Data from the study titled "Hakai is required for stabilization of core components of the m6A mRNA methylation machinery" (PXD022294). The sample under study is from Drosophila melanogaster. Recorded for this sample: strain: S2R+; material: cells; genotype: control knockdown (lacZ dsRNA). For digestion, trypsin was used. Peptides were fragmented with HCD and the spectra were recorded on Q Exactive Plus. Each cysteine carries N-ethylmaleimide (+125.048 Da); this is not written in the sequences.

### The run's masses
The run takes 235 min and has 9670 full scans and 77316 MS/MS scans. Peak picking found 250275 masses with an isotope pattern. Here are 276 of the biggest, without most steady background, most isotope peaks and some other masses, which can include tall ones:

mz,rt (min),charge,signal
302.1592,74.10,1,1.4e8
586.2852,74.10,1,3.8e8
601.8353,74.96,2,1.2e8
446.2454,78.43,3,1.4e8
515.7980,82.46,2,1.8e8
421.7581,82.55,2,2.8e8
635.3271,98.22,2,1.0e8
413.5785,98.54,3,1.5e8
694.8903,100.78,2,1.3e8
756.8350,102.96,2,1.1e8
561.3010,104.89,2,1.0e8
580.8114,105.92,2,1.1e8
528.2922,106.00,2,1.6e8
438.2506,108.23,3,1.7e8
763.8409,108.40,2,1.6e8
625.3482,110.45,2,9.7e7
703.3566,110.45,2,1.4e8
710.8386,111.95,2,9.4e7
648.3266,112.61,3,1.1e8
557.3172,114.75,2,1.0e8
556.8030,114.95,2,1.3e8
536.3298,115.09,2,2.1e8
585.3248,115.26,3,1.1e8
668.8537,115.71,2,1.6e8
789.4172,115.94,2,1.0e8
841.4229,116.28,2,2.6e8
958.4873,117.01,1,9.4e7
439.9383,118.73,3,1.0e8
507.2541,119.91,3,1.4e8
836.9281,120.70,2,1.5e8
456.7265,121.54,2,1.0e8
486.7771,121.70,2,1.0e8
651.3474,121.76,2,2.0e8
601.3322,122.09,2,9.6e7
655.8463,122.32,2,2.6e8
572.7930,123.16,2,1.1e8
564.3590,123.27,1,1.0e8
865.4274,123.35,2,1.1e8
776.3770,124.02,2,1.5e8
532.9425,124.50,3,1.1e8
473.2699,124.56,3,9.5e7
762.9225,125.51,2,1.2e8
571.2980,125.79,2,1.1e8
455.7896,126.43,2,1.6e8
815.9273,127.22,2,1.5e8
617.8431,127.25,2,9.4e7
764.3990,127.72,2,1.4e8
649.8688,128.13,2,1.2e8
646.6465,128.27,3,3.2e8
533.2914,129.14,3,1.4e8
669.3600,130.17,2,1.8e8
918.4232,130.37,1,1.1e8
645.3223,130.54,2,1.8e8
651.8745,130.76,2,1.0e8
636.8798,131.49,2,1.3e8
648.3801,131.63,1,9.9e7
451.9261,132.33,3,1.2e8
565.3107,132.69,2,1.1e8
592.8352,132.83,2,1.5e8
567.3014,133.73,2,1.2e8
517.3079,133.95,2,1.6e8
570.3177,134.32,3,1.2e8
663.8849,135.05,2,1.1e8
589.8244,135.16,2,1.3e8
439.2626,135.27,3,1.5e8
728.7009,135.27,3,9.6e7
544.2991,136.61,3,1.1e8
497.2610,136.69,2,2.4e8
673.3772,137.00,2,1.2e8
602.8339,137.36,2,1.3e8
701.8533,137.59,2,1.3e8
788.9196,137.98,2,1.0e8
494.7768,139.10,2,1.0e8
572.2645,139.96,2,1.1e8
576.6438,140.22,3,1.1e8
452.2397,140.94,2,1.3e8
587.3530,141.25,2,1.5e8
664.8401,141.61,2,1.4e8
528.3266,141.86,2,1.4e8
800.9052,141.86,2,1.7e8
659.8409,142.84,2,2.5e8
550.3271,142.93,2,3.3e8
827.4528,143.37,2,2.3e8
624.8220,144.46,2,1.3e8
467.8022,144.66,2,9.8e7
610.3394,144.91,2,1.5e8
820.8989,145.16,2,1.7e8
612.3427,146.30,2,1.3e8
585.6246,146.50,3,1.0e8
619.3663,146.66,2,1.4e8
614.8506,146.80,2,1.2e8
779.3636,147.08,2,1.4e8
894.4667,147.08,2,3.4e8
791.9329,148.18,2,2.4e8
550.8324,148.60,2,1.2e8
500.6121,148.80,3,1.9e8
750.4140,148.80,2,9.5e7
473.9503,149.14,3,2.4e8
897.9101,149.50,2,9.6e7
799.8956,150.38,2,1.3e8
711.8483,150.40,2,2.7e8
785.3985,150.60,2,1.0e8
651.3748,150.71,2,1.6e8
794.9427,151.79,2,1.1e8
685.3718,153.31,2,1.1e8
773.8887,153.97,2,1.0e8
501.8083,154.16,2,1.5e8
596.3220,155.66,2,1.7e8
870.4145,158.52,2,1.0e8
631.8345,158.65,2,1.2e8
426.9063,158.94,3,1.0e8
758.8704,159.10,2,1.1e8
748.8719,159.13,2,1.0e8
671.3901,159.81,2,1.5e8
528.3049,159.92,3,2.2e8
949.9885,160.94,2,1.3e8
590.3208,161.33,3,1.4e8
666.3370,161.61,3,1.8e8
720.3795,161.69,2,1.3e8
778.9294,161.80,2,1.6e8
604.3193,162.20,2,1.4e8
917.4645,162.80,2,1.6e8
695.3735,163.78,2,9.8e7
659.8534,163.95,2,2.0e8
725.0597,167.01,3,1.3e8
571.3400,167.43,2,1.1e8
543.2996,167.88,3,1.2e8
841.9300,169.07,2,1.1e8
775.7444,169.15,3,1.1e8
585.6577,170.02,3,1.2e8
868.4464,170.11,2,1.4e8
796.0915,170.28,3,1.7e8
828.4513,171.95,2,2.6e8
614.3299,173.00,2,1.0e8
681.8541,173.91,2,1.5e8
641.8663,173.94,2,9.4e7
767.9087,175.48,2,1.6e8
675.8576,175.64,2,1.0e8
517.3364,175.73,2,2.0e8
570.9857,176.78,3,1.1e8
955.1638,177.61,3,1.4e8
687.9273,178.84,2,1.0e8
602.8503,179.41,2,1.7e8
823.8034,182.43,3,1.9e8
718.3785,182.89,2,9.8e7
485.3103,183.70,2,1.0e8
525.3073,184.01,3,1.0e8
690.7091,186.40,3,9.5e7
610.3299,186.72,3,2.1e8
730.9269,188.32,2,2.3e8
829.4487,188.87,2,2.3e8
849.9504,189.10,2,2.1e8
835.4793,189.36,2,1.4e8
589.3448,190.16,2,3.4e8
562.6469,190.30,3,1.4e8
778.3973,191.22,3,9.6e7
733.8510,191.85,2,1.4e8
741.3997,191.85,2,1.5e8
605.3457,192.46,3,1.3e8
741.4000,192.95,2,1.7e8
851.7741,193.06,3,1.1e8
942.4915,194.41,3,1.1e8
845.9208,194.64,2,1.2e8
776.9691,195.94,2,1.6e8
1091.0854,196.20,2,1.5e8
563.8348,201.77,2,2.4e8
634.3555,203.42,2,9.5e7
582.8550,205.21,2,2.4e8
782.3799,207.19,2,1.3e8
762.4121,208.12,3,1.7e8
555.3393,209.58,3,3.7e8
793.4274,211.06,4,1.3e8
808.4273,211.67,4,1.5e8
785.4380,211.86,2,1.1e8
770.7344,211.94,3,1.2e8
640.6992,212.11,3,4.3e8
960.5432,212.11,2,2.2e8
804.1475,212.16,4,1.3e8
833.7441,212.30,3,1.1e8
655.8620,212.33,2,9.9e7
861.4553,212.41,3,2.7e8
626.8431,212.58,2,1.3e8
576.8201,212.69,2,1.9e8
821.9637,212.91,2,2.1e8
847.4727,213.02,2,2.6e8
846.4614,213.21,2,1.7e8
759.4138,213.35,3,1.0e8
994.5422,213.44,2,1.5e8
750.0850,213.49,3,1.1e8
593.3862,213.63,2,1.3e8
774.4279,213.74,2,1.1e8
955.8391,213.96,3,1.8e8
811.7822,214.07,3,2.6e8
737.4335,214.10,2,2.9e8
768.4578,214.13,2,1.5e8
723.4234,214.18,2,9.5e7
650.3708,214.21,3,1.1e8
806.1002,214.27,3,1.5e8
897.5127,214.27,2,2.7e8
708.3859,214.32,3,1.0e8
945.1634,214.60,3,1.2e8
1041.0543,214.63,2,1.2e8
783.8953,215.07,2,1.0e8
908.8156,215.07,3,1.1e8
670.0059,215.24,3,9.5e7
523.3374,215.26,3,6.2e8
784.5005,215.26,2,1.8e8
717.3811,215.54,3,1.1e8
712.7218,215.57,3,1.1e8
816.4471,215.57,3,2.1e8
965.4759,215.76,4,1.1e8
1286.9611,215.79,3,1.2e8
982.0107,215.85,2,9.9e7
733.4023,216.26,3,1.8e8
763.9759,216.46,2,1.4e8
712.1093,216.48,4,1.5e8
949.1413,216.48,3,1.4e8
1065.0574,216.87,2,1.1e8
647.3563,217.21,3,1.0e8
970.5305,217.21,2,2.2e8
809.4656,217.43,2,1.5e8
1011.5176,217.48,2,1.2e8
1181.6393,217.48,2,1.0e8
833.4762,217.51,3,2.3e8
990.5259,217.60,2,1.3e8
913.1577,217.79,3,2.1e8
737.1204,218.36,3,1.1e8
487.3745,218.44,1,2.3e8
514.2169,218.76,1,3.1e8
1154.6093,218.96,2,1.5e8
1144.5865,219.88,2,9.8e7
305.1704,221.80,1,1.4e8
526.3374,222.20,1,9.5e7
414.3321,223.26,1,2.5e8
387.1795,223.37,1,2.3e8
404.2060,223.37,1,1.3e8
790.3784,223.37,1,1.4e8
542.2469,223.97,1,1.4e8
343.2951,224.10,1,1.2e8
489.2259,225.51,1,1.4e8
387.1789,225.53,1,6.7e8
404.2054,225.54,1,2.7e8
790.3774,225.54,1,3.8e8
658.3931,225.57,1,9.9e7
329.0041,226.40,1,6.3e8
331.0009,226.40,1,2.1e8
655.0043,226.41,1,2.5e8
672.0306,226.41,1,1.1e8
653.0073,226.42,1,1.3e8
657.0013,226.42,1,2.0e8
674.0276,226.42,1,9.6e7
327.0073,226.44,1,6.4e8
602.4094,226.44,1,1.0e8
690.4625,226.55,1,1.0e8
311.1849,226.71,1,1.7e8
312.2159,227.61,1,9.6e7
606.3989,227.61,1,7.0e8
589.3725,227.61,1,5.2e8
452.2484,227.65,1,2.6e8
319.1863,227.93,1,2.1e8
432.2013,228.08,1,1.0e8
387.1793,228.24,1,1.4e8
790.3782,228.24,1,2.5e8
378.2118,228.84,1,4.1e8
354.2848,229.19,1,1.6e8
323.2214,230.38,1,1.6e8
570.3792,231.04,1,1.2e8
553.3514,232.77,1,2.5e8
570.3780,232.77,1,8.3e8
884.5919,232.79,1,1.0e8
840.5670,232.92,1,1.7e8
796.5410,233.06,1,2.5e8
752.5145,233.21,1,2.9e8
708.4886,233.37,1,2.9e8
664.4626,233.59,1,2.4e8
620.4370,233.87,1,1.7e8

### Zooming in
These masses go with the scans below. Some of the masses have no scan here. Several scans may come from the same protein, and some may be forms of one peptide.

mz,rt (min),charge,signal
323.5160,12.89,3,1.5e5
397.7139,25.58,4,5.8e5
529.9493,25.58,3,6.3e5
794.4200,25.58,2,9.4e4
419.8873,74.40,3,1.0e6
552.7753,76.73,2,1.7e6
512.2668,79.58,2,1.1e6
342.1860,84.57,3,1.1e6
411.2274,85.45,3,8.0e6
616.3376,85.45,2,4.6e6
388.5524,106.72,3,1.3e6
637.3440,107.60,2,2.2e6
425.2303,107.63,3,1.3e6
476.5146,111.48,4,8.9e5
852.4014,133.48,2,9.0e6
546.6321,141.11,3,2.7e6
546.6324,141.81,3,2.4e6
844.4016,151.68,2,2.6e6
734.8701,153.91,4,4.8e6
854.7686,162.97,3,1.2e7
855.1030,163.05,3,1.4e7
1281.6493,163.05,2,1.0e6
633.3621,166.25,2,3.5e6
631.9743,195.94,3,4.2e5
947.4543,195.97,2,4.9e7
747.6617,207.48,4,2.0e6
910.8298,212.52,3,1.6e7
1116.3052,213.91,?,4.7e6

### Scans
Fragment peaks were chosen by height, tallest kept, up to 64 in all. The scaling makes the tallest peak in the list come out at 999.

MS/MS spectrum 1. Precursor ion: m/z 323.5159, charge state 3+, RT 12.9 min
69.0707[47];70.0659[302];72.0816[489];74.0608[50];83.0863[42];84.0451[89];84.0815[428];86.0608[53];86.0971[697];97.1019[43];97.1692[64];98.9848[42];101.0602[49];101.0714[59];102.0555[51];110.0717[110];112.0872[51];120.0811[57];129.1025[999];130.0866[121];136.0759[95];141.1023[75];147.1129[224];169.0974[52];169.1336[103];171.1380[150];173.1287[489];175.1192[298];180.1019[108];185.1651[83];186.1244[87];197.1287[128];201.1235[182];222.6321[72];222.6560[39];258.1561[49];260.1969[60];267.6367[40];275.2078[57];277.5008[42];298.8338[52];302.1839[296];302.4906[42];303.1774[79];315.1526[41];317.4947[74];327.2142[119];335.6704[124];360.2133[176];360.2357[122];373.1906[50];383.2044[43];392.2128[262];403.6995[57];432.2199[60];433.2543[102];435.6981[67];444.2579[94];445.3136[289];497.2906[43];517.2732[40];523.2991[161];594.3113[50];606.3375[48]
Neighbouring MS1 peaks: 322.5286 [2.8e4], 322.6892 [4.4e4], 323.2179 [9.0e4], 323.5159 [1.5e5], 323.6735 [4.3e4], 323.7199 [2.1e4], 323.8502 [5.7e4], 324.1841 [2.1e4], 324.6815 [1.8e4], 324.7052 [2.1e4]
ID: GKIM[+15.9949]YGKR, very high
From: leucine--tRNA ligase (LeuRS, Q8MRF8)
Ions assigned:
- 84.08: imm(K-NH3)
- 86.10: imm(L/I)
- 112.09: imm(R-NH3)
- 136.08: imm(Y)
- 141.10: b3-H2O++
- 169.10: b2-NH3
- 175.12: y1
- 186.12: b2
- 302.18: parent-CH4SO+++
- 335.67: y5++
- 360.21: y6-CH4SO++
- 360.24: y3
- 392.21: y6++
- 523.30: y4
- 606.34: y5-CH4SO

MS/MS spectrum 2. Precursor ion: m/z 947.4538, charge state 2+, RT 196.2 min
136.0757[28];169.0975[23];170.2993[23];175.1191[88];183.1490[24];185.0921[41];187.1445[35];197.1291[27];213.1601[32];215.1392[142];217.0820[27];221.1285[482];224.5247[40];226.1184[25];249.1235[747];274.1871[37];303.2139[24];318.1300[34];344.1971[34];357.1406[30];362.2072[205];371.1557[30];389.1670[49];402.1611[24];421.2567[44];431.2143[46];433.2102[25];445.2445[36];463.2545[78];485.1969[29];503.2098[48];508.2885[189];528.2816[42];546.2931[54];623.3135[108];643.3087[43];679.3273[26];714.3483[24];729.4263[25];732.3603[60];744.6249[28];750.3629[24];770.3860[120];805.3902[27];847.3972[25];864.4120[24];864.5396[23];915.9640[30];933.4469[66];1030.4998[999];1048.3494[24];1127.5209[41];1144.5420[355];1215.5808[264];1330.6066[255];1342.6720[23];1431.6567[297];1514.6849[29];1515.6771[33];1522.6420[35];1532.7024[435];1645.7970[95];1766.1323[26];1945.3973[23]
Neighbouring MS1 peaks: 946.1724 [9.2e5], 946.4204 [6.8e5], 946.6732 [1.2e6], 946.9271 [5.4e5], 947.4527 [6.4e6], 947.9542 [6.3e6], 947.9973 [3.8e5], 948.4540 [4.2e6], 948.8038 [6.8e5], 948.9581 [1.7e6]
ID: TFITTDANPYFDSFVR, very high
From: leucine--tRNA ligase (LeuRS, Q8MRF8)
Ions assigned:
- 136.08: imm(Y)
- 175.12: y1
- 187.14: internal IT-CO
- 197.13: internal IT-H2O
- 215.14: internal IT
- 217.08: internal TD
- 221.13: a2
- 249.12: b2
- 274.19: y2
- 318.13: internal TTD
- 344.20: b3-H2O
- 362.21: b3
- 389.17: internal TTDA
- 402.16: internal TDAN
- 421.26: y3
- 431.21: internal ITTD
- 445.24: b4-H2O
- 463.25: b4
- 508.29: y4
- 546.29: b5-H2O
- 623.31: y5
- 679.33: b6
- 732.36: b7-H2O
- 750.36: b7
- 770.39: y6
- 864.41: b8
- 933.45: y7
- 1030.50: y8
- 1127.52: y9-NH3
- 1144.54: y9
- 1215.58: y10
- 1330.61: y11
- 1431.66: y12
- 1514.68: y13-H2O
- 1515.68: y13-NH3
- 1532.70: y13
- 1645.80: y14

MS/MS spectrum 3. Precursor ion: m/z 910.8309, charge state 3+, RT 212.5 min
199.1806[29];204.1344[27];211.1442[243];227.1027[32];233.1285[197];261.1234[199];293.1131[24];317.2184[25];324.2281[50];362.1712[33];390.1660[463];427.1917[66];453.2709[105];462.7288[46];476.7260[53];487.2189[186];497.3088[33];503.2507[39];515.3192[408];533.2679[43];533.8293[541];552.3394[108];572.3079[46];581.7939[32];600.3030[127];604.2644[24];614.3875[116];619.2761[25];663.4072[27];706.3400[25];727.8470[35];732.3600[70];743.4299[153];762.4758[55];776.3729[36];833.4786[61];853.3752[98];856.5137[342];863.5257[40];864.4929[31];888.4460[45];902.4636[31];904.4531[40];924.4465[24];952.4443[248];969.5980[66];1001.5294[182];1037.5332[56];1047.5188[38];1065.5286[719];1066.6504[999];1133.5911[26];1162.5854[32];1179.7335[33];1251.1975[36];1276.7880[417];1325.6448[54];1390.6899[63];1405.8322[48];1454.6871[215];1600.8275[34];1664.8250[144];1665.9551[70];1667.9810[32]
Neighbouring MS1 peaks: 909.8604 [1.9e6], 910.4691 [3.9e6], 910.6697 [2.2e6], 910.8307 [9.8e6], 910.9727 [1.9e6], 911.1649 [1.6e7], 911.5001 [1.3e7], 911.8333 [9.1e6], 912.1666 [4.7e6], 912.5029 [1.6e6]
ID: YGLKDEM[+15.9949]VLPYEPIPIIEVPTLGK, very high
From: leucine--tRNA ligase (LeuRS, Q8MRF8)
Ions assigned:
- 204.13: y2
- 211.14: internal LP
- 227.10: internal EP
- 233.13: internal PY-CO
- 261.12: internal PY
- 293.11: internal YE
- 317.22: y3
- 324.23: internal IPI
- 390.17: internal PYE
- 427.19: b7++
- 453.27: internal PIIE
- 476.73: b8++
- 487.22: internal PYEP
- 497.31: y5-H2O
- 503.25: internal LPYE
- 515.32: y5
- 533.27: b9++
- 533.83: y10++
- 552.34: internal PIIEV
- 581.79: b10++
- 600.30: internal PYEPI
- 614.39: y6
- 663.41: internal PIPIIE
- 706.34: b6
- 727.85: b12++
- 743.43: y7
- 776.37: b13++
- 833.48: y15++
- 853.38: b7
- 856.51: y8
- 888.45: b8-CH4SO
- 924.45: a8
- 952.44: b8
- 969.60: y9
- 1001.53: b9-CH4SO
- 1037.53: a9
- 1047.52: b9-H2O
- 1065.53: b9
- 1066.65: y10
- 1162.59: b10
- 1179.73: y11
- 1276.79: y12
- 1325.64: b11
- 1390.69: b12-CH4SO
- 1405.83: y13
- 1454.69: b12
- 1600.83: b14-CH4SO
- 1664.83: b14
- 1665.96: y15

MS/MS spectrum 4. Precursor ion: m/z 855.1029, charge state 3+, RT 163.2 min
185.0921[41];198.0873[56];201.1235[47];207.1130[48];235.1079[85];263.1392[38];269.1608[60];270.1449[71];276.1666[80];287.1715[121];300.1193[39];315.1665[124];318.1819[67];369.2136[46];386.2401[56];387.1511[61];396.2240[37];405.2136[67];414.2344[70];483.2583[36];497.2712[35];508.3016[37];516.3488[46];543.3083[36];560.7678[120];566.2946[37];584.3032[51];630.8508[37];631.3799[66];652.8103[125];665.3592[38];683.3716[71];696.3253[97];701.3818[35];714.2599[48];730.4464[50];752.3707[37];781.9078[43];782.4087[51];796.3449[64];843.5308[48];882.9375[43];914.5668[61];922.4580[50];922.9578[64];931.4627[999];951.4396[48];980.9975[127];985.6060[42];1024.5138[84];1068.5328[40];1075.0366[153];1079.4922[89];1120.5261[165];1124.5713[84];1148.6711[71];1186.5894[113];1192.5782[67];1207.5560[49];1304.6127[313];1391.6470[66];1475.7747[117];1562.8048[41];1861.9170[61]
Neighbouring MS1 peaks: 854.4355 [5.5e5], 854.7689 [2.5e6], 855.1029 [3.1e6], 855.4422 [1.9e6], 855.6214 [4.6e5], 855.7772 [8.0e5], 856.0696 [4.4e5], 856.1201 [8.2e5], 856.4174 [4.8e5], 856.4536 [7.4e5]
ID: GTGVVTSVPSDSPDDYAALVDLQKK via the M+1 peak, very high
From: leucine--tRNA ligase (LeuRS, Q8MRF8)
Ions assigned:
- 185.09: internal PS
- 198.09: b3-H2O
- 201.12: internal VT
- 207.11: internal YA-CO
- 235.11: internal YA
- 287.17: a4
- 300.12: internal PSD
- 315.17: b4
- 386.24: y3-NH3
- 387.15: internal PSDS
- 396.22: b5-H2O
- 414.23: b5
- 497.27: b6-H2O
- 516.35: y4
- 584.30: b7-H2O
- 631.38: y5
- 683.37: b8-H2O
- 701.38: b8
- 730.45: y6
- 781.91: y14++
- 782.41: y14++ 13C
- 843.53: y7
- 882.94: y16++
- 914.57: y8
- 922.46: y17-H2O++
- 922.96: y17-NH3++
- 931.46: y17++
- 981.00: y18++
- 985.61: y9
- 1024.51: y19++
- 1075.04: y20++
- 1124.57: y21++
- 1148.67: y10
- 1475.77: y13
- 1562.80: y14
- 1861.92: y17

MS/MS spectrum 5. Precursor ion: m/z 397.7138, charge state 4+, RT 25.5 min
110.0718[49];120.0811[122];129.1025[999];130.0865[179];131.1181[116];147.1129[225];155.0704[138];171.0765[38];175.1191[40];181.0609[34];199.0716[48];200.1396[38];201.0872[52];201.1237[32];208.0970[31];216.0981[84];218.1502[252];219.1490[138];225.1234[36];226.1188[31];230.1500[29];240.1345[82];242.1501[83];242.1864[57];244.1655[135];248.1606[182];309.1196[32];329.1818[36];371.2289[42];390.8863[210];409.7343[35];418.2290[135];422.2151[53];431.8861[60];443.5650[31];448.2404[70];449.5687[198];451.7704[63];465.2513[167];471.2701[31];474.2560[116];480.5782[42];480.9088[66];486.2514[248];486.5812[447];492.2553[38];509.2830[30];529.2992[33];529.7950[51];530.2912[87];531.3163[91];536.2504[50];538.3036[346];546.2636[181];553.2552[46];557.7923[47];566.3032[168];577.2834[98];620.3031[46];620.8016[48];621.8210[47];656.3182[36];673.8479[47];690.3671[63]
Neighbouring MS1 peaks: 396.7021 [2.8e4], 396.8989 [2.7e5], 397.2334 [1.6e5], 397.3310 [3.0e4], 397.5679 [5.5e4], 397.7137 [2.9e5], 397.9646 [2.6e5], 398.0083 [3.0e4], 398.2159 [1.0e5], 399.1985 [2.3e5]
ID: IQSQNDKDKLAEAK, very high
From: leucine--tRNA ligase (LeuRS, Q8MRF8)
Ions assigned:
- 129.10: y1-H2O
- 130.09: y1-NH3
- 147.11: y1
- 200.14: y2-H2O
- 201.12: y2-NH3
- 218.15: y2
- 225.12: b2-NH3
- 242.15: b2
- 329.18: b3
- 418.23: y4
- 449.57: y12+++
- 451.77: y8++
- 492.26: y13+++
- 509.28: y9++
- 531.32: y5
- 557.79: y10-NH3++
- 566.30: y10++
- 621.82: y11-NH3++
- 673.85: y12++

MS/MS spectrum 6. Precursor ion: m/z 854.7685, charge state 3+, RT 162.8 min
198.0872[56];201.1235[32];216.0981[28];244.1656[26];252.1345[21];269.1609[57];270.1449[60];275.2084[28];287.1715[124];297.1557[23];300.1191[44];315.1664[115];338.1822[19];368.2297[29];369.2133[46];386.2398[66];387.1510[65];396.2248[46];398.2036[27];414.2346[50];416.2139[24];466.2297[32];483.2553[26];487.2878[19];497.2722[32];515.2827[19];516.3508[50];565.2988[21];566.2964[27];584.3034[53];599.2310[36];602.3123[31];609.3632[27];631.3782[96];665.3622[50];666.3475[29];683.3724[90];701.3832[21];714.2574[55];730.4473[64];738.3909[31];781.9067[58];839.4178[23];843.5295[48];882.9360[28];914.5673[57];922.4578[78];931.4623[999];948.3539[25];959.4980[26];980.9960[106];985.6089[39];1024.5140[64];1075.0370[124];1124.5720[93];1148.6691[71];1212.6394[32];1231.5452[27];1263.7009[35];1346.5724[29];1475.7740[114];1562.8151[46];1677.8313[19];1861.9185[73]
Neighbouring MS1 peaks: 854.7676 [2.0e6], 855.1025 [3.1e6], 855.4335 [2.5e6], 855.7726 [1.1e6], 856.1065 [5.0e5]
ID: GTGVVTSVPSDSPDDYAALVDLQKK, very high
From: leucine--tRNA ligase (LeuRS, Q8MRF8)
Ions assigned:
- 198.09: b3-H2O
- 201.12: internal VT
- 216.10: b3
- 275.21: y2
- 287.17: a4
- 297.16: b4-H2O
- 300.12: internal PSD
- 315.17: b4
- 386.24: y3-NH3
- 387.15: internal PSDS
- 396.22: b5-H2O
- 414.23: b5
- 487.29: a6
- 497.27: b6-H2O
- 515.28: b6
- 516.35: y4
- 584.30: b7-H2O
- 599.23: internal PSDSPD
- 602.31: b7
- 631.38: y5
- 683.37: b8-H2O
- 701.38: b8
- 730.45: y6
- 738.39: y13++
- 781.91: y14++
- 839.42: y15++
- 843.53: y7
- 882.94: y16++
- 914.57: y8
- 922.46: y17-H2O++
- 931.46: y17++
- 981.00: y18++
- 985.61: y9
- 1024.51: y19++
- 1075.04: y20++
- 1124.57: y21++
- 1148.67: y10
- 1263.70: y11
- 1475.77: y13
- 1562.82: y14
- 1677.83: y15
- 1861.92: y17

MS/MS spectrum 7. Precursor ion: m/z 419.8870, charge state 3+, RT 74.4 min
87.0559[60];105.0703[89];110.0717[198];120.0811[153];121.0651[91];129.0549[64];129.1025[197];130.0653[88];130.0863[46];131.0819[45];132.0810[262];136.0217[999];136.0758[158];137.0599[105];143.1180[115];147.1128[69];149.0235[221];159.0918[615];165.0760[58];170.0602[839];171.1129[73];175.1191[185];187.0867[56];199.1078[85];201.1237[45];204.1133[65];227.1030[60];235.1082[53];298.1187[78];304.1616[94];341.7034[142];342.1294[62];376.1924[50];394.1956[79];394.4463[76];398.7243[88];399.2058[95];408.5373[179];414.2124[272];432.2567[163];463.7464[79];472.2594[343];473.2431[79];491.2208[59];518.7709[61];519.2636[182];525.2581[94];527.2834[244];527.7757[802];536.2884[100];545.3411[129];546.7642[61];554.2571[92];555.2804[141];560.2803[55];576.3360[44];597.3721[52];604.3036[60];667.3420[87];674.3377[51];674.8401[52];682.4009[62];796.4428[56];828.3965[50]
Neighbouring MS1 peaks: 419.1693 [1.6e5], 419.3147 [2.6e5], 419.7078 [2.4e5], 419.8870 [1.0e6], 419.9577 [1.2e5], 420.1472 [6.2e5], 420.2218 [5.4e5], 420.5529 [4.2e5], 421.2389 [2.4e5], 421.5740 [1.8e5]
ID: WQFNHLKER, very high
From: leucine--tRNA ligase (LeuRS, Q8MRF8)
Ions assigned:
- 87.06: imm(N)
- 110.07: imm(H)
- 120.08: imm(F)
- 159.09: imm(W)
- 175.12: y1
- 298.12: b2-NH3
- 304.16: y2
- 341.70: y5++
- 398.72: y6++
- 414.21: parent-NH3+++
- 432.26: y3
- 463.75: y7-NH3++
- 472.26: y7++
- 527.28: y8-H2O++
- 527.78: y8-NH3++
- 536.29: y8++
- 545.34: y4
- 682.40: y5
- 796.44: y6

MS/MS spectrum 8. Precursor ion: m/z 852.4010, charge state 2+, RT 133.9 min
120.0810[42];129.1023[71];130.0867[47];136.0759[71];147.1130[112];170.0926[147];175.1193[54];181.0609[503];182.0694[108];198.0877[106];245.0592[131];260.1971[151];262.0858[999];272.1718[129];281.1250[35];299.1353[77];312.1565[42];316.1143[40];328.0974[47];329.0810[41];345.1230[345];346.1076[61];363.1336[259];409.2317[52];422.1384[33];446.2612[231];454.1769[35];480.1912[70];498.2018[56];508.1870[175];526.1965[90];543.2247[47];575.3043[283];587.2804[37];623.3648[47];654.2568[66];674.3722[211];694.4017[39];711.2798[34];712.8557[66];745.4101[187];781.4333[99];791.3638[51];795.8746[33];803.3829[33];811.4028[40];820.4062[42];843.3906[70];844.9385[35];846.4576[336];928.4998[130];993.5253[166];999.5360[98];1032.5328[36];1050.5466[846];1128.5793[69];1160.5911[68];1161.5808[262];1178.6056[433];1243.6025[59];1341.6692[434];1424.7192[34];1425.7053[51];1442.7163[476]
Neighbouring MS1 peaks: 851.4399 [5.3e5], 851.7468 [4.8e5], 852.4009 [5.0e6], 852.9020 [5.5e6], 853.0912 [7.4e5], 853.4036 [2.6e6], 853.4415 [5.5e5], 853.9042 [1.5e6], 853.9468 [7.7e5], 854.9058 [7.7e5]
ID: NM[+15.9949]TYQGFTAVEGEIK, very high
From: leucine--tRNA ligase (LeuRS, Q8MRF8)
Ions assigned:
- 120.08: imm(F)
- 129.10: y1-H2O
- 130.09: y1-NH3
- 136.08: imm(Y)
- 147.11: y1
- 198.09: b2-CH4SO
- 245.06: b2-NH3
- 260.20: y2
- 262.09: b2
- 299.14: b3-CH4SO
- 316.11: internal EGE
- 345.12: b3-H2O
- 346.11: b3-NH3
- 363.13: b3
- 446.26: y4
- 498.20: a4
- 508.19: b4-H2O
- 526.20: b4
- 575.30: y5
- 654.26: b5
- 674.37: y6
- 711.28: b6
- 712.86: y13-H2O++
- 745.41: y7
- 820.41: parent-CH4SO++
- 843.39: parent-H2O++
- 846.46: y8
- 993.53: y9
- 1032.53: y10-H2O
- 1050.55: y10
- 1160.59: y11-H2O
- 1161.58: y11-NH3
- 1178.61: y11
- 1341.67: y12
- 1424.72: y13-H2O
- 1442.72: y13

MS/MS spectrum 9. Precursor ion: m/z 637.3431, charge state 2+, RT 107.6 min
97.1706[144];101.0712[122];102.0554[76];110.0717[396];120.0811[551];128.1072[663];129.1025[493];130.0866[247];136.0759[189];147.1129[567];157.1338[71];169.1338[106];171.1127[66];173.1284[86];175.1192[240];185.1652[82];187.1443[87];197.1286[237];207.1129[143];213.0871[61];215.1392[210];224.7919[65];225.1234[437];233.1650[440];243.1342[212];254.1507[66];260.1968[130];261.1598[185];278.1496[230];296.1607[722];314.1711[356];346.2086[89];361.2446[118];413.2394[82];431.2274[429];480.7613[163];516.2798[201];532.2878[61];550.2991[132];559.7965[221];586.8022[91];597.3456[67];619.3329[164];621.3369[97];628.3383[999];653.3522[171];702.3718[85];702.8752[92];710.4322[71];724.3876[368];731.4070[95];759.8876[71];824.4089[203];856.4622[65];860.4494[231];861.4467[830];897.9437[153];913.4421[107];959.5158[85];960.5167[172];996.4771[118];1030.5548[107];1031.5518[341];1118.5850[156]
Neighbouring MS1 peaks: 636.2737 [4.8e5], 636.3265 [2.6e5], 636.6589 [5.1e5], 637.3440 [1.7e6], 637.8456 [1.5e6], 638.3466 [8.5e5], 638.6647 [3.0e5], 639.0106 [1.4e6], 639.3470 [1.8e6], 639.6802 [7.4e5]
ID: [+42.0106]-LSAVHAYETLK, high
From: leucine--tRNA ligase (LeuRS, Q8MRF8)
Ions assigned:
- 102.06: imm(E)
- 110.07: imm(H)
- 128.11: a1
- 129.10: y1-H2O
- 130.09: y1-NH3
- 136.08: imm(Y)
- 147.11: y1
- 171.11: internal AV
- 215.14: a2
- 225.12: b2-H2O
- 243.13: b2
- 260.20: y2
- 296.16: b3-H2O
- 314.17: b3
- 361.24: y3
- 413.24: b4
- 431.23: y7++
- 480.76: y8++
- 516.28: y9++
- 532.29: b5-H2O
- 550.30: b5
- 559.80: y10++
- 621.34: b6
- 628.34: parent-H2O++
- 653.35: y5
- 724.39: y6
- 861.45: y7
- 913.44: b8
- 960.52: y8
- 996.48: b9-H2O
- 1031.55: y9
- 1118.59: y10

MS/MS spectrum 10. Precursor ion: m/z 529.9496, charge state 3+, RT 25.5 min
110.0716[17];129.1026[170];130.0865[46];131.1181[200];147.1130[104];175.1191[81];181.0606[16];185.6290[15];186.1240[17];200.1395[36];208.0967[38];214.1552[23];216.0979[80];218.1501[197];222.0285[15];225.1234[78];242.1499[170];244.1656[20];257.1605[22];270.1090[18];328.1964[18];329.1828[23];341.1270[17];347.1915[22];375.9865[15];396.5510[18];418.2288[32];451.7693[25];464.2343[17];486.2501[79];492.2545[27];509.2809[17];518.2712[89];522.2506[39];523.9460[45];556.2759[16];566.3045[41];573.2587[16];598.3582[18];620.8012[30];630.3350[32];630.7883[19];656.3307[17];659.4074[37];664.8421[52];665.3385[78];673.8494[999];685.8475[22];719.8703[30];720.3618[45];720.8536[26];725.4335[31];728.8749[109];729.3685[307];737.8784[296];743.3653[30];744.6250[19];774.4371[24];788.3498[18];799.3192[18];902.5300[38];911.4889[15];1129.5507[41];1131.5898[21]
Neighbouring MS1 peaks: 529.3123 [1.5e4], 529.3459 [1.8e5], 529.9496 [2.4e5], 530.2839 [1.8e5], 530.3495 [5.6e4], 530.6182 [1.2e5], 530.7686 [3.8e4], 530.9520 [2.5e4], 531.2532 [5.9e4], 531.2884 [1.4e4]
Same neutral mass as scan 5, in a different charge state and at about the same time. Shared peaks include scan 5's y1, y2, y4, y8++, y9++, y10++, y12++ and y13+++.
ID: IQSQNDKDKLAEAK, very high
From: leucine--tRNA ligase (LeuRS, Q8MRF8)
Ions assigned:
- 129.10: y1-H2O
- 130.09: y1-NH3
- 147.11: y1
- 200.14: y2-H2O
- 214.16: a2
- 216.10: internal QS
- 218.15: y2
- 225.12: b2-NH3
- 242.15: b2
- 329.18: b3
- 347.19: y3
- 418.23: y4
- 451.77: y8++
- 492.25: y13+++
- 509.28: y9++
- 523.95: parent-H2O+++
- 566.30: y10++
- 630.34: y11++
- 659.41: y6
- 664.84: y12-H2O++
- 665.34: y12-NH3++
- 673.85: y12++
- 685.85: b12++
- 728.87: y13-H2O++
- 729.37: y13-NH3++
- 737.88: y13++
- 774.44: y7
- 902.53: y8
- 1131.59: y10

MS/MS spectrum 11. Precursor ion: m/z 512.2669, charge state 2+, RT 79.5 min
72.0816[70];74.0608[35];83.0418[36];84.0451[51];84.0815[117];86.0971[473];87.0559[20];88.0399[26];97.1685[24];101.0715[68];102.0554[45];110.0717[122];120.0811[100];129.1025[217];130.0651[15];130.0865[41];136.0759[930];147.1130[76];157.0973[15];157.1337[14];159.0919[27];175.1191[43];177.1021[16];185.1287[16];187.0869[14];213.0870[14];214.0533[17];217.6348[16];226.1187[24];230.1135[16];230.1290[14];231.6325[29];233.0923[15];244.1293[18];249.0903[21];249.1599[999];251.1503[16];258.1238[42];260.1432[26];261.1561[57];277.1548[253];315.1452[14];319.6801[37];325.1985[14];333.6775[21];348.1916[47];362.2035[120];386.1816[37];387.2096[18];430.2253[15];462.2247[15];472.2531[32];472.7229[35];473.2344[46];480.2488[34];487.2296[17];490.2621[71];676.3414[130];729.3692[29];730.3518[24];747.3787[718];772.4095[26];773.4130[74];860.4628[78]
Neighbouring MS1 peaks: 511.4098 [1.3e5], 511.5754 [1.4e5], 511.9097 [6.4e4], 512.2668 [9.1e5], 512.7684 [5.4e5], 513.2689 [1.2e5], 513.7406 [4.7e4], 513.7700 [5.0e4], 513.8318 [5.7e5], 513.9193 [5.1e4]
ID: YIAWQTNK, very high
From: leucine--tRNA ligase (LeuRS, Q8MRF8)
Ions assigned:
- 74.06: imm(T)
- 84.05: imm(Q-NH3)
- 84.08: imm(K-NH3)
- 86.10: imm(L/I)
- 87.06: imm(N)
- 101.07: imm(Q)
- 129.10: y1-H2O
- 130.09: y1-NH3
- 136.08: imm(Y)
- 147.11: y1
- 157.13: internal IA-CO
- 159.09: imm(W)
- 185.13: internal IA
- 230.11: internal QT
- 230.13: internal AW-CO
- 244.13: y2-NH3
- 249.16: a2
- 258.12: internal AW
- 261.16: y2
- 277.15: b2
- 315.15: internal WQ
- 348.19: b3
- 362.20: y3
- 386.18: internal AWQ
- 472.25: y4-H2O
- 473.23: y4-NH3
- 487.23: internal AWQT
- 490.26: y4
- 676.34: y5
- 729.37: y6-H2O
- 730.35: y6-NH3
- 747.38: y6
- 860.46: y7

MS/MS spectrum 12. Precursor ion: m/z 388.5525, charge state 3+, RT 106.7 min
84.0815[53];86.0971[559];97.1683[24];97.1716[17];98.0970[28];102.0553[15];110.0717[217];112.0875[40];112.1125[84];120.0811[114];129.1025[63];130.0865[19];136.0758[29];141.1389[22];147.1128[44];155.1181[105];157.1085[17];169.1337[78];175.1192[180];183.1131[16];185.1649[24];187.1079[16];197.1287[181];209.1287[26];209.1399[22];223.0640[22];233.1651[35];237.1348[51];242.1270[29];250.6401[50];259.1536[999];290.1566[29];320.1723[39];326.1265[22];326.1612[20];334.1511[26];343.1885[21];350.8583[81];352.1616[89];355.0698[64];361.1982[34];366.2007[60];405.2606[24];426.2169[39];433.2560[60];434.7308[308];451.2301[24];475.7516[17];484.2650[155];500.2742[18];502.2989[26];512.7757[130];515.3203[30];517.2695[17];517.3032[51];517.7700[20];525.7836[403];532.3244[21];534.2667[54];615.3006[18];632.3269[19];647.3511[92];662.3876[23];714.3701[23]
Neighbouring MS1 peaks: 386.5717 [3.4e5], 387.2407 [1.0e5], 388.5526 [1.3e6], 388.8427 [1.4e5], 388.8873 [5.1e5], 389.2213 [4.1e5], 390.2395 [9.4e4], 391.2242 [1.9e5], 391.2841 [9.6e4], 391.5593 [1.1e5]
ID: [+26.0157]-IGVHVDWRR, high
From: leucine--tRNA ligase (LeuRS, Q8MRF8)
Ions assigned:
- 86.10: imm(L/I)
- 110.07: imm(H)
- 112.09: imm(R-NH3)
- 112.11: a1
- 157.11: y1-H2O
- 169.13: a2
- 175.12: y1
- 197.13: b2
- 209.14: internal VH-CO
- 237.13: internal VH
- 250.64: y3-NH3++
- 259.15: y3++
- 290.16: y6+++
- 343.19: internal WR
- 352.16: internal HVD
- 366.20: y5++
- 405.26: a4
- 426.22: y6-NH3++
- 433.26: b4
- 434.73: y6++
- 451.23: internal VHVD
- 475.75: y7-NH3++
- 484.27: y7++
- 500.27: y3-NH3
- 512.78: y8++
- 517.30: y3
- 532.32: b5
- 615.30: y4-NH3
- 632.33: y4
- 647.35: b6
- 714.37: y5-NH3

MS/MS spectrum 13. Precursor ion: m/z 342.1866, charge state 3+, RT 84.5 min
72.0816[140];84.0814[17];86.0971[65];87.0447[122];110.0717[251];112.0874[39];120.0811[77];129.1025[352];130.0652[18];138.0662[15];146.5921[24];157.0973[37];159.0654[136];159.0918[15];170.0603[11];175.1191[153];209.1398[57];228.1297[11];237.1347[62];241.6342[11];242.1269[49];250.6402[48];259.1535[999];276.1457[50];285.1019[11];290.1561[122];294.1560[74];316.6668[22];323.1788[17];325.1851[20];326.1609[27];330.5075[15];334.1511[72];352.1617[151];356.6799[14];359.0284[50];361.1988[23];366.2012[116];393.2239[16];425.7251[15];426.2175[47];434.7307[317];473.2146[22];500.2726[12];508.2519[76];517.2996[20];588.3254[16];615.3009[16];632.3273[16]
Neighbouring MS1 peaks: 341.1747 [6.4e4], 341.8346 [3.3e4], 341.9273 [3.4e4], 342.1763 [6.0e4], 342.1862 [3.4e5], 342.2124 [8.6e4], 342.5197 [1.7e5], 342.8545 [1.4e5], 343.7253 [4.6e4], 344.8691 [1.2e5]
Relative to scan 12, this peptide measures about 139.10 Da lighter. Shared peaks include that scan's y1, y3, y3++, y4, y5++, y6++ and y6+++. Shifted by that mass: that scan's b4 to 294.16 (b3 here), b5 to 393.22 (b4 here), b6 to 508.25 (b5 here).
ID: GVHVDWRR, very high
From: leucine--tRNA ligase (LeuRS, Q8MRF8)
Ions assigned:
- 72.08: imm(V)
- 110.07: imm(H)
- 112.09: imm(R-NH3)
- 129.10: a2
- 157.10: b2
- 159.09: imm(W)
- 175.12: y1
- 209.14: internal VH-CO
- 237.13: internal VH
- 250.64: y3-NH3++
- 259.15: y3++
- 276.15: b3-H2O
- 290.16: y6+++
- 294.16: b3
- 316.67: y4++
- 323.18: y7+++
- 352.16: internal HVD
- 366.20: y5++
- 393.22: b4
- 426.22: y6-NH3++
- 434.73: y6++
- 500.27: y3-NH3
- 508.25: b5
- 517.30: y3
- 615.30: y4-NH3
- 632.33: y4

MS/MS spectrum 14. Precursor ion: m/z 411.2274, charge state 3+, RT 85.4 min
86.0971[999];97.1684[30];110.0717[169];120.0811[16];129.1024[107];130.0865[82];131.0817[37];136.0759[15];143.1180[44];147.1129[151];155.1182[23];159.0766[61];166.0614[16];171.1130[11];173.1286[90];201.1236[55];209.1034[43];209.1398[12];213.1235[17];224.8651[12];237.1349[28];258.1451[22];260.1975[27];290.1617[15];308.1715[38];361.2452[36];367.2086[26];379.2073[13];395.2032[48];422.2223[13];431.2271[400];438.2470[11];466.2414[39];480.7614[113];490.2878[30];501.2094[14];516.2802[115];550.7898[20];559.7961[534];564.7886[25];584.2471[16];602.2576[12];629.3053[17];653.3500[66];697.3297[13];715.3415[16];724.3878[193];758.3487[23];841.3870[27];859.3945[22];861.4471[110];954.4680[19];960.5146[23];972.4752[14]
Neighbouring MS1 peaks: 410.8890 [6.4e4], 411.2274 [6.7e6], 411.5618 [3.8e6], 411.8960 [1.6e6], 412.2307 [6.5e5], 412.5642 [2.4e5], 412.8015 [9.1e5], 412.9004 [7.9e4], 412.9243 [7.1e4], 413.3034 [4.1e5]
Compared with scan 9, this peptide measures about 42.01 Da lighter. The peaks in common include scan 9's y5, y6, y7, y7++, y8, y8++, y9++ and y10++. Moved by the same mass: that scan's b2 to 201.12.
ID: LSAVHAYETLK, very high
From: leucine--tRNA ligase (LeuRS, Q8MRF8)
Ions assigned:
- 86.10: imm(L/I)
- 110.07: imm(H)
- 129.10: y1-H2O
- 130.09: y1-NH3
- 131.08: internal SA-CO
- 136.08: imm(Y)
- 143.12: internal AV-CO
- 147.11: y1
- 159.08: internal SA
- 171.11: internal AV
- 173.13: a2
- 201.12: b2
- 209.10: internal HA
- 237.13: y4-NH3++
- 258.15: internal SAV
- 260.20: y2
- 308.17: internal AVH
- 361.25: y3
- 379.21: internal AVHA
- 395.20: internal SAVH
- 422.22: y7-H2O++
- 431.23: y7++
- 480.76: y8++
- 490.29: y4
- 501.21: internal HAYE
- 516.28: y9++
- 550.79: y10-H2O++
- 559.80: y10++
- 653.35: y5
- 724.39: y6
- 861.45: y7
- 954.47: b9-H2O
- 960.51: y8
- 972.48: b9

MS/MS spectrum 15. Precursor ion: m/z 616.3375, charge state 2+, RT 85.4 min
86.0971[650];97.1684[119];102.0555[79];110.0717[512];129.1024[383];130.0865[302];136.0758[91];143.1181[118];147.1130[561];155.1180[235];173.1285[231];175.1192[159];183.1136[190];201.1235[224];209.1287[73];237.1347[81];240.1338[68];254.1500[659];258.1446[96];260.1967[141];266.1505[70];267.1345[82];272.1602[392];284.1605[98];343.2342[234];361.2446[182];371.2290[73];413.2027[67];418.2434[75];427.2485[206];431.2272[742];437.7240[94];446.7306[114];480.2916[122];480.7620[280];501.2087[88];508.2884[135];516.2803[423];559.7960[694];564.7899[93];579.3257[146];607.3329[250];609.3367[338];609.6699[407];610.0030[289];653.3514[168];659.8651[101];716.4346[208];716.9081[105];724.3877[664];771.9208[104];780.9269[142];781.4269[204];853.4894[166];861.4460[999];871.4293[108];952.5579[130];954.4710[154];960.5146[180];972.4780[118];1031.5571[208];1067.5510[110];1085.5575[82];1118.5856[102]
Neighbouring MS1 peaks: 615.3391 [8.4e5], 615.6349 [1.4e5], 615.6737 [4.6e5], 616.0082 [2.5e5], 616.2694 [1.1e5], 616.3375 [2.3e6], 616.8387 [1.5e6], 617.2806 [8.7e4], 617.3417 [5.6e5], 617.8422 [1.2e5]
Same neutral mass as scan 14, in a different charge state and at about the same time. Recurring here: that scan's y5, y6, y7, y7++, y8, y8++, y9++ and y10++.
ID: LSAVHAYETLK, very high
From: leucine--tRNA ligase (LeuRS, Q8MRF8)
Ions assigned:
- 86.10: imm(L/I)
- 102.06: imm(E)
- 110.07: imm(H)
- 129.10: y1-H2O
- 130.09: y1-NH3
- 136.08: imm(Y)
- 147.11: y1
- 173.13: a2
- 183.11: b2-H2O
- 201.12: b2
- 237.13: internal VH
- 240.13: internal SAV-H2O
- 254.15: b3-H2O
- 258.14: internal SAV
- 260.20: y2
- 272.16: b3
- 343.23: y3-H2O
- 361.24: y3
- 371.23: b4
- 431.23: y7++
- 480.29: a5
- 480.76: y8++
- 501.21: internal HAYE
- 508.29: b5
- 516.28: y9++
- 559.80: y10++
- 579.33: b6
- 607.33: parent-H2O++
- 653.35: y5
- 724.39: y6
- 861.45: y7
- 871.43: b8
- 954.47: b9-H2O
- 960.51: y8
- 972.48: b9
- 1031.56: y9
- 1067.55: b10-H2O
- 1085.56: b10
- 1118.59: y10

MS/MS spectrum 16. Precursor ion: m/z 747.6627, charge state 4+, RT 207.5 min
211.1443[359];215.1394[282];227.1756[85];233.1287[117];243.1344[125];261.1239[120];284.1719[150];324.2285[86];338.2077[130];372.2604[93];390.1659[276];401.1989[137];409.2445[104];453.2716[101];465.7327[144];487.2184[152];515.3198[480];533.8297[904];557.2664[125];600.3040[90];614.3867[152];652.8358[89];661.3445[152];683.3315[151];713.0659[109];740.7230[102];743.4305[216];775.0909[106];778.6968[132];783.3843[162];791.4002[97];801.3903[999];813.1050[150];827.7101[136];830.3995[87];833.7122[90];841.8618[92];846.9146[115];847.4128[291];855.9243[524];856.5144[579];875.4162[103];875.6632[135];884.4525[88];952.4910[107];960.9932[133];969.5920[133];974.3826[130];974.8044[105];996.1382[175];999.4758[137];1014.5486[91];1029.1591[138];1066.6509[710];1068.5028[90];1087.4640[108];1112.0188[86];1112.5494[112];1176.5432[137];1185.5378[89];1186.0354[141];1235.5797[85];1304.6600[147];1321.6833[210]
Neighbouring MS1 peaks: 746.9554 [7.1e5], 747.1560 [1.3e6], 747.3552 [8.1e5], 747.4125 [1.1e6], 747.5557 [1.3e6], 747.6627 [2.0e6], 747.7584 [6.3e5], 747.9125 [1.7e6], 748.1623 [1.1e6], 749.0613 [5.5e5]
ID: QKYGLKDEM[+15.9949]VLPYEPIPIIEVPTLGK via the M+1 peak, high
From: leucine--tRNA ligase (LeuRS, Q8MRF8)
Ions assigned:
- 211.14: internal LP
- 215.14: internal TL
- 227.18: internal II
- 233.13: internal PY-CO
- 243.13: internal IE
- 261.12: internal PY
- 324.23: internal IPI
- 390.17: internal PYE
- 453.27: internal PIIE
- 487.22: internal PYEP
- 515.32: y5
- 533.83: y10++
- 600.30: internal PYEPI
- 614.39: y6
- 652.84: b11-NH3++
- 661.34: b11++
- 743.43: y7
- 791.40: b13++
- 846.91: b14-H2O++
- 847.41: b14-NH3++
- 855.92: b14++
- 856.51: y8
- 960.99: b16++
- 969.59: y9
- 1066.65: y10
- 1304.66: b11-NH3
- 1321.68: b11

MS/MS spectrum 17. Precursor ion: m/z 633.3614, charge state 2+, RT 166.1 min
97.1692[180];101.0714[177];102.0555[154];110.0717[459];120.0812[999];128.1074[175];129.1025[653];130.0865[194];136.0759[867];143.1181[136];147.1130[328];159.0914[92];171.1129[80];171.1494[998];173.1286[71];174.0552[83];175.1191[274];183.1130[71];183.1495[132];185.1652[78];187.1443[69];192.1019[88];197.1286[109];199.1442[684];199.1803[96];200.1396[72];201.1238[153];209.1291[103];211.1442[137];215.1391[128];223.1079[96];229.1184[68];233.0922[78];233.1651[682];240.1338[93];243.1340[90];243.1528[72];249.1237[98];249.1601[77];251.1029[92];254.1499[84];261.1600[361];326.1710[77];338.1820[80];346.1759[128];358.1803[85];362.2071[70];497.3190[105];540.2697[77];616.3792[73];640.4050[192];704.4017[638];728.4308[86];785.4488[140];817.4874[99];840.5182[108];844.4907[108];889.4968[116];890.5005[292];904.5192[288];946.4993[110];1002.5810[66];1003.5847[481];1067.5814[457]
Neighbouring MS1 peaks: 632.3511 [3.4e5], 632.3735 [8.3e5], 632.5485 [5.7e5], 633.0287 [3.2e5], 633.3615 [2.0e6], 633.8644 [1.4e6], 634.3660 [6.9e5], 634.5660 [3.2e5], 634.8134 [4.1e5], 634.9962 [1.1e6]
ID: VVYSLPM[+15.9949]LSIK, very high
From: leucine--tRNA ligase (LeuRS, Q8MRF8)
Ions assigned:
- 129.10: y1-H2O
- 130.09: y1-NH3
- 136.08: imm(Y)
- 147.11: y1
- 171.15: a2
- 199.14: b2
- 358.18: internal LPM[+15.9949]
- 362.21: b3
- 640.41: y6-CH4SO
- 704.40: y6
- 817.49: y7
- 840.52: y8-CH4SO
- 904.52: y8
- 1003.58: y9-CH4SO
- 1067.58: y9

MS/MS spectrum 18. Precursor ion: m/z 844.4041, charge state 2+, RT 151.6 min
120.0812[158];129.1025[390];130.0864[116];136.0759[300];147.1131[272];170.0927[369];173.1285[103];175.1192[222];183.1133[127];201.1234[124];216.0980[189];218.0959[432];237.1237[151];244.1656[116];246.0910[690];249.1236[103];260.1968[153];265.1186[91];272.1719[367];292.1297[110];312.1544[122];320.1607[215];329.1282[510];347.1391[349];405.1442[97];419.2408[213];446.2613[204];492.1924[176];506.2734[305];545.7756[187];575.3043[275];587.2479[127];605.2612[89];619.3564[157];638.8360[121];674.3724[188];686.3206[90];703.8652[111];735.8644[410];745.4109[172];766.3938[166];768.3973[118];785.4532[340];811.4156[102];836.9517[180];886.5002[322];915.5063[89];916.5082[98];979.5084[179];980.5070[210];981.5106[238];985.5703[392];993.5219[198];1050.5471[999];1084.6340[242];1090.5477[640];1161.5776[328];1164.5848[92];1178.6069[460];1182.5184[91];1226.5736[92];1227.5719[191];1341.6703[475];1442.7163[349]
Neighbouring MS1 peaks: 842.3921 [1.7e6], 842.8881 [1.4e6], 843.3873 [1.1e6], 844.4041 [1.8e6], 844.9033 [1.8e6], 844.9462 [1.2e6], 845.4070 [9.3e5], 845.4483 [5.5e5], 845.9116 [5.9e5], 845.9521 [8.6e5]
Against scan 8, the neutral mass is about 15.99 Da lighter. The peaks in common include scan 8's y5, y6, y7, y9, y10, y11, y12 and y13. Shifted by that mass: that scan's b2 to 246.09, b3 to 347.14.
ID: NMTYQGFTAVEGEIK, very high
From: leucine--tRNA ligase (LeuRS, Q8MRF8)
Ions assigned:
- 120.08: imm(F)
- 129.10: y1-H2O
- 130.09: y1-NH3
- 136.08: imm(Y)
- 147.11: y1
- 218.10: a2
- 237.12: internal TY-CO
- 246.09: b2
- 249.12: internal FT
- 260.20: y2
- 265.12: internal TY
- 292.13: internal YQ
- 320.16: internal FTA
- 329.13: b3-H2O
- 347.14: b3
- 446.26: y4
- 492.19: b4-H2O
- 575.30: y5
- 674.37: y6
- 745.41: y7
- 993.52: y9
- 1050.55: y10
- 1161.58: y11-NH3
- 1178.61: y11
- 1341.67: y12
- 1442.72: y13
Probable second peptide in the scan: TGMDSLVVTPISQAAAK (2+), giving b4 405.14, b6 605.26, y8 785.45, y9 886.50, y10 985.57, y11 1084.63

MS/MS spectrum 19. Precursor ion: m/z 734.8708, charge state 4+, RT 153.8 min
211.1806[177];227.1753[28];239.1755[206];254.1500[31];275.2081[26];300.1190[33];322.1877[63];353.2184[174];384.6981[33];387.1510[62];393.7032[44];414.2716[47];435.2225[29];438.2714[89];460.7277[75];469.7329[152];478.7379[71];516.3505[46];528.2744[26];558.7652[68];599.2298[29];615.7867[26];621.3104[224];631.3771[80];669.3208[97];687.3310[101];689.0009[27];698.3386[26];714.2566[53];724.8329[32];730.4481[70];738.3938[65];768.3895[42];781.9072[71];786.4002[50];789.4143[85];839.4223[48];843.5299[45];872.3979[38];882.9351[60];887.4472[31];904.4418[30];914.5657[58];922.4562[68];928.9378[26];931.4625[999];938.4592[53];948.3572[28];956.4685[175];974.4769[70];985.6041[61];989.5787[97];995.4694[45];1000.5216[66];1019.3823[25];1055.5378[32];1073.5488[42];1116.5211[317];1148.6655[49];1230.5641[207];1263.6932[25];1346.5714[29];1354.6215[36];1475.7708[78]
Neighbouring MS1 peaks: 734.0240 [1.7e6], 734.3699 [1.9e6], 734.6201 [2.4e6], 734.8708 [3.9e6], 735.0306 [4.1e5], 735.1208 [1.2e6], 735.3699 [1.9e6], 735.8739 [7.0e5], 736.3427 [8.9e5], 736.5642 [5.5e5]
ID: EDKGTGVVTSVPSDSPDDYAALVDLQKK via the M+2 peak, very high
From: leucine--tRNA ligase (LeuRS, Q8MRF8)
Ions assigned:
- 275.21: y2
- 300.12: internal PSD
- 384.70: b8-H2O++
- 387.15: internal PSDS
- 393.70: b8++
- 435.22: b9-H2O++
- 478.74: b10-H2O++
- 516.35: y4
- 528.27: b11-H2O++
- 599.23: internal PSDSPD
- 621.31: y17+++
- 631.38: y5
- 669.32: b7-H2O
- 687.33: b7
- 730.45: y6
- 738.39: y13++
- 768.39: b8-H2O
- 781.91: y14++
- 786.40: b8
- 839.42: y15++
- 843.53: y7
- 882.94: y16++
- 887.45: b9
- 914.57: y8
- 922.46: y17-H2O++
- 931.46: y17++
- 956.47: b10-H2O
- 974.48: b10
- 985.60: y9
- 1055.54: b11-H2O
- 1073.55: b11
- 1148.67: y10
- 1263.69: y11
- 1475.77: y13

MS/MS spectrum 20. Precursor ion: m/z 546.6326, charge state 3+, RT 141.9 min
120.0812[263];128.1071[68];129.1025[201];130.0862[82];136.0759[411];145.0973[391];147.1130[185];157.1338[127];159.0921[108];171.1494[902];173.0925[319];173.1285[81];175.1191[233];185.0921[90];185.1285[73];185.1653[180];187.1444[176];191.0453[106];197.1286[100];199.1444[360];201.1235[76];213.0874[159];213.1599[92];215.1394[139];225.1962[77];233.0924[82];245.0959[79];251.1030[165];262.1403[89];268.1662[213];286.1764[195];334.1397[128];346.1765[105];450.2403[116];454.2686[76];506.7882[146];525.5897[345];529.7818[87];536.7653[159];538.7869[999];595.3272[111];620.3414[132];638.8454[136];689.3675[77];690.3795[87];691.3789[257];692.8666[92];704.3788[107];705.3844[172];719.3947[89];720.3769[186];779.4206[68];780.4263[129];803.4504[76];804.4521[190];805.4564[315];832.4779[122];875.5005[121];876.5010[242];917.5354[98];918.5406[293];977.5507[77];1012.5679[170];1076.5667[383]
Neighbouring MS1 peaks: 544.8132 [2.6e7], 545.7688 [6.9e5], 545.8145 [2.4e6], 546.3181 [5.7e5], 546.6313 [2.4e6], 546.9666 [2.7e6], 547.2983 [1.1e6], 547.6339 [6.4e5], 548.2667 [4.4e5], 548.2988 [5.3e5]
Relative to scan 17, the neutral mass is about 372.17 Da heavier. Shared peaks include that scan's b2 and y1. Moved by the same mass: that scan's y6 to 1076.57 (y9 here).
ID: VVYSLPM[+15.9949]LSIKEDK, very high
From: leucine--tRNA ligase (LeuRS, Q8MRF8)
Ions assigned:
- 129.10: y1-H2O
- 130.09: y1-NH3
- 136.08: imm(Y)
- 147.11: y1
- 171.15: a2
- 199.14: b2
- 262.14: y2
- 506.79: y9-CH4SO++
- 529.78: y9-H2O++
- 538.79: y9++
- 595.33: y10++
- 638.85: y11++
- 719.39: y6
- 720.38: y12++
- 832.48: y7
- 1012.57: y9-CH4SO
- 1076.57: y9

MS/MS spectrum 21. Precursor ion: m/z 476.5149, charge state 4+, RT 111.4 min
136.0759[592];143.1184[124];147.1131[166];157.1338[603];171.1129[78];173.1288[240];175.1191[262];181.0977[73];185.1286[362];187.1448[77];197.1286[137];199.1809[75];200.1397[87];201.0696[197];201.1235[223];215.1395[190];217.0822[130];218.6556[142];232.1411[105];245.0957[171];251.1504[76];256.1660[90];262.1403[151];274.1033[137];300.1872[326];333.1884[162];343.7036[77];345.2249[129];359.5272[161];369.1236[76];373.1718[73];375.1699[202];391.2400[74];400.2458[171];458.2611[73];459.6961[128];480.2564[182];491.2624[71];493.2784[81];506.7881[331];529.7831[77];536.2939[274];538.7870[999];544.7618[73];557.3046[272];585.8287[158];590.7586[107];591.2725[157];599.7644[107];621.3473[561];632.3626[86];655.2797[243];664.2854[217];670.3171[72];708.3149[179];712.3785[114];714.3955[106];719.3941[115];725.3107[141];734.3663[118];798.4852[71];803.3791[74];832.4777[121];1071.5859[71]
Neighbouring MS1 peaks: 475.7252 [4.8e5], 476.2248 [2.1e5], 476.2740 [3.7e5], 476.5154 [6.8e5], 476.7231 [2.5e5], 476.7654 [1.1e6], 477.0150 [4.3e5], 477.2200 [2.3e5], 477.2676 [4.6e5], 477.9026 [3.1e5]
Against scan 20, the neutral mass is about 265.15 Da heavier. Recurring here: that scan's y1, y2, y6, y7 and y9++.
ID: HKVVYSLPM[+15.9949]LSIKEDK, high
From: leucine--tRNA ligase (LeuRS, Q8MRF8)
Ions assigned:
- 136.08: imm(Y)
- 147.11: y1
- 262.14: y2
- 359.53: y9+++
- 373.17: y3-H2O
- 458.26: internal SIKE
- 506.79: y9-CH4SO++
- 529.78: y9-H2O++
- 538.79: y9++
- 632.36: y5
- 714.40: b6
- 719.39: y6
- 832.48: y7

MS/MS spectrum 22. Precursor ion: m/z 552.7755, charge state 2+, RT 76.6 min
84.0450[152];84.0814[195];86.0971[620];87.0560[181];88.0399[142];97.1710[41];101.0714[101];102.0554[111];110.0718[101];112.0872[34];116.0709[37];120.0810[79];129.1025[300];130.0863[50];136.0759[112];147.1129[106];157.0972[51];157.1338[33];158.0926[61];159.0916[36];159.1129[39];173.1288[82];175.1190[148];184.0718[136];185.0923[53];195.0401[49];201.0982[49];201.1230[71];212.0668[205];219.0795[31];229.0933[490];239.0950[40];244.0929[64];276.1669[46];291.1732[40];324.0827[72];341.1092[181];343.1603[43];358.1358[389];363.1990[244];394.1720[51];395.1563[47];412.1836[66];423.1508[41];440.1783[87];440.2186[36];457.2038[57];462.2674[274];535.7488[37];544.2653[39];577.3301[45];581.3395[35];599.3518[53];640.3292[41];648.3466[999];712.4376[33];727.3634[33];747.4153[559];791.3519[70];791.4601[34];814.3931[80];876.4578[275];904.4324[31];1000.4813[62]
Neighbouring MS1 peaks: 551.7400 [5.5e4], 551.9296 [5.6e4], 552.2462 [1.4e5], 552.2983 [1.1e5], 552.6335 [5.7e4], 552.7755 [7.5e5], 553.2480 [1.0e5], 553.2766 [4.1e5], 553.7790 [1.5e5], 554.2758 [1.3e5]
ID: NNEVWVSTR, very high
From: leucine--tRNA ligase (LeuRS, Q8MRF8)
Ions assigned:
- 84.05: imm(E-H2O)
- 87.06: a1
- 102.06: imm(E)
- 112.09: imm(R-NH3)
- 158.09: y1-NH3
- 159.09: imm(W)
- 175.12: y1
- 201.10: a2
- 212.07: b2-NH3
- 229.09: b2
- 244.09: internal NE
- 276.17: y2
- 341.11: b3-NH3
- 343.16: internal NEV
- 358.14: b3
- 363.20: y3
- 440.18: b4-NH3
- 457.20: b4
- 462.27: y4
- 544.27: parent-NH3++
- 648.35: y5
- 747.42: y6
- 876.46: y7

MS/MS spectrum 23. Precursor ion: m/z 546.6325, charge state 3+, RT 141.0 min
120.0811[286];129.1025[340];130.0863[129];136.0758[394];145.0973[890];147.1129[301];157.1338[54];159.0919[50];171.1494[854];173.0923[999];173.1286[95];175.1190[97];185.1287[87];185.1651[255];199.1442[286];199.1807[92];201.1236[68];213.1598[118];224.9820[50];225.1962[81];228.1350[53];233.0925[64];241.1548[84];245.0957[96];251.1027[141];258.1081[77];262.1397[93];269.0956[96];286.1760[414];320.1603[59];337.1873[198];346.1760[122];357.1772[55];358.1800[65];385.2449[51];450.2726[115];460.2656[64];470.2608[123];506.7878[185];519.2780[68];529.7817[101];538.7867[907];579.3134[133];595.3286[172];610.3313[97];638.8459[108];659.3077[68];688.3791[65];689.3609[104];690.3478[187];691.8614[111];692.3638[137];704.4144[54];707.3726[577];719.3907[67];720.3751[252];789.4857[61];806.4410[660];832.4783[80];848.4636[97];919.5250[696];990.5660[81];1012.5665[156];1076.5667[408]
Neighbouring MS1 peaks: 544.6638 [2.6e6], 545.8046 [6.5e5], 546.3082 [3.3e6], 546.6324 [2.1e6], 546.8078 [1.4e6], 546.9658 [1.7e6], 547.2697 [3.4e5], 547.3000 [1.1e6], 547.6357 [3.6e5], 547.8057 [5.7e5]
The same precursor as scan 20. Recurring here: scan 20's y2, y6, y7, y9, y9++, y10++, y11++ and y12++.
ID: VVYSLPM[+15.9949]LSIKEDK, very high
From: leucine--tRNA ligase (LeuRS, Q8MRF8)
Ions assigned:
- 129.10: y1-H2O
- 130.09: y1-NH3
- 136.08: imm(Y)
- 147.11: y1
- 171.15: a2
- 199.14: b2
- 262.14: y2
- 358.18: internal LPM[+15.9949]
- 506.79: y9-CH4SO++
- 519.28: y4
- 529.78: y9-H2O++
- 538.79: y9++
- 595.33: y10++
- 638.85: y11++
- 688.38: y12-CH4SO++
- 719.39: y6
- 720.38: y12++
- 832.48: y7
- 1012.57: y9-CH4SO
- 1076.57: y9

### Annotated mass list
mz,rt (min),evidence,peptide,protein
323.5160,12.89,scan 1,GKIM[+15.9949]YGKR,LeuRS
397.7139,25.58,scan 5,IQSQNDKDKLAEAK,LeuRS
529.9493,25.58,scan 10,IQSQNDKDKLAEAK,LeuRS
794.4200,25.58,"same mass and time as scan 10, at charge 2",IQSQNDKDKLAEAK,LeuRS
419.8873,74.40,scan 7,WQFNHLKER,LeuRS
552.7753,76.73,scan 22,NNEVWVSTR,LeuRS
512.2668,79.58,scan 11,YIAWQTNK,LeuRS
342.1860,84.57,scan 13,GVHVDWRR,LeuRS
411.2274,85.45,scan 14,LSAVHAYETLK,LeuRS
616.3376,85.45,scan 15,LSAVHAYETLK,LeuRS
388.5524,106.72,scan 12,[+26.0157]-IGVHVDWRR,LeuRS
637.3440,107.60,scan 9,[+42.0106]-LSAVHAYETLK,LeuRS
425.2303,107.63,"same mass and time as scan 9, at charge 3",[+42.0106]-LSAVHAYETLK,LeuRS
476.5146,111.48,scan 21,HKVVYSLPM[+15.9949]LSIKEDK,LeuRS
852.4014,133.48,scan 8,NM[+15.9949]TYQGFTAVEGEIK,LeuRS
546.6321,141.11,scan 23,VVYSLPM[+15.9949]LSIKEDK,LeuRS
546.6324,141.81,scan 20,VVYSLPM[+15.9949]LSIKEDK,LeuRS
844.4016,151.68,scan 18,NMTYQGFTAVEGEIK,LeuRS
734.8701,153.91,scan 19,EDKGTGVVTSVPSDSPDDYAALVDLQKK via the M+2 peak,LeuRS
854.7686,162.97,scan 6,GTGVVTSVPSDSPDDYAALVDLQKK,LeuRS
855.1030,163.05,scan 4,GTGVVTSVPSDSPDDYAALVDLQKK via the M+1 peak,LeuRS
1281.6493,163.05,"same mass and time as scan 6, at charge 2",GTGVVTSVPSDSPDDYAALVDLQKK,LeuRS
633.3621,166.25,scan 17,VVYSLPM[+15.9949]LSIK,LeuRS
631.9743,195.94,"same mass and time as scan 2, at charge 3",TFITTDANPYFDSFVR,LeuRS
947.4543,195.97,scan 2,TFITTDANPYFDSFVR,LeuRS
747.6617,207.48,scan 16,QKYGLKDEM[+15.9949]VLPYEPIPIIEVPTLGK via the M+1 peak,LeuRS
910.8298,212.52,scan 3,YGLKDEM[+15.9949]VLPYEPIPIIEVPTLGK,LeuRS
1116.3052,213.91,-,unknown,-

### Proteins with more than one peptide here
- Scans 1, 2, 3, 4, 5, 6, 7, 8, 9, 10, 11, 12, 13, 14, 15, 16, 17, 18, 19, 20, 21, 22 and 23: 17 peptides of leucine--tRNA ligase (LeuRS, Q8MRF8). These scans cover residues 196-237, 312-328, 333-347, 369-409 and 414-464 of its 1182 residues.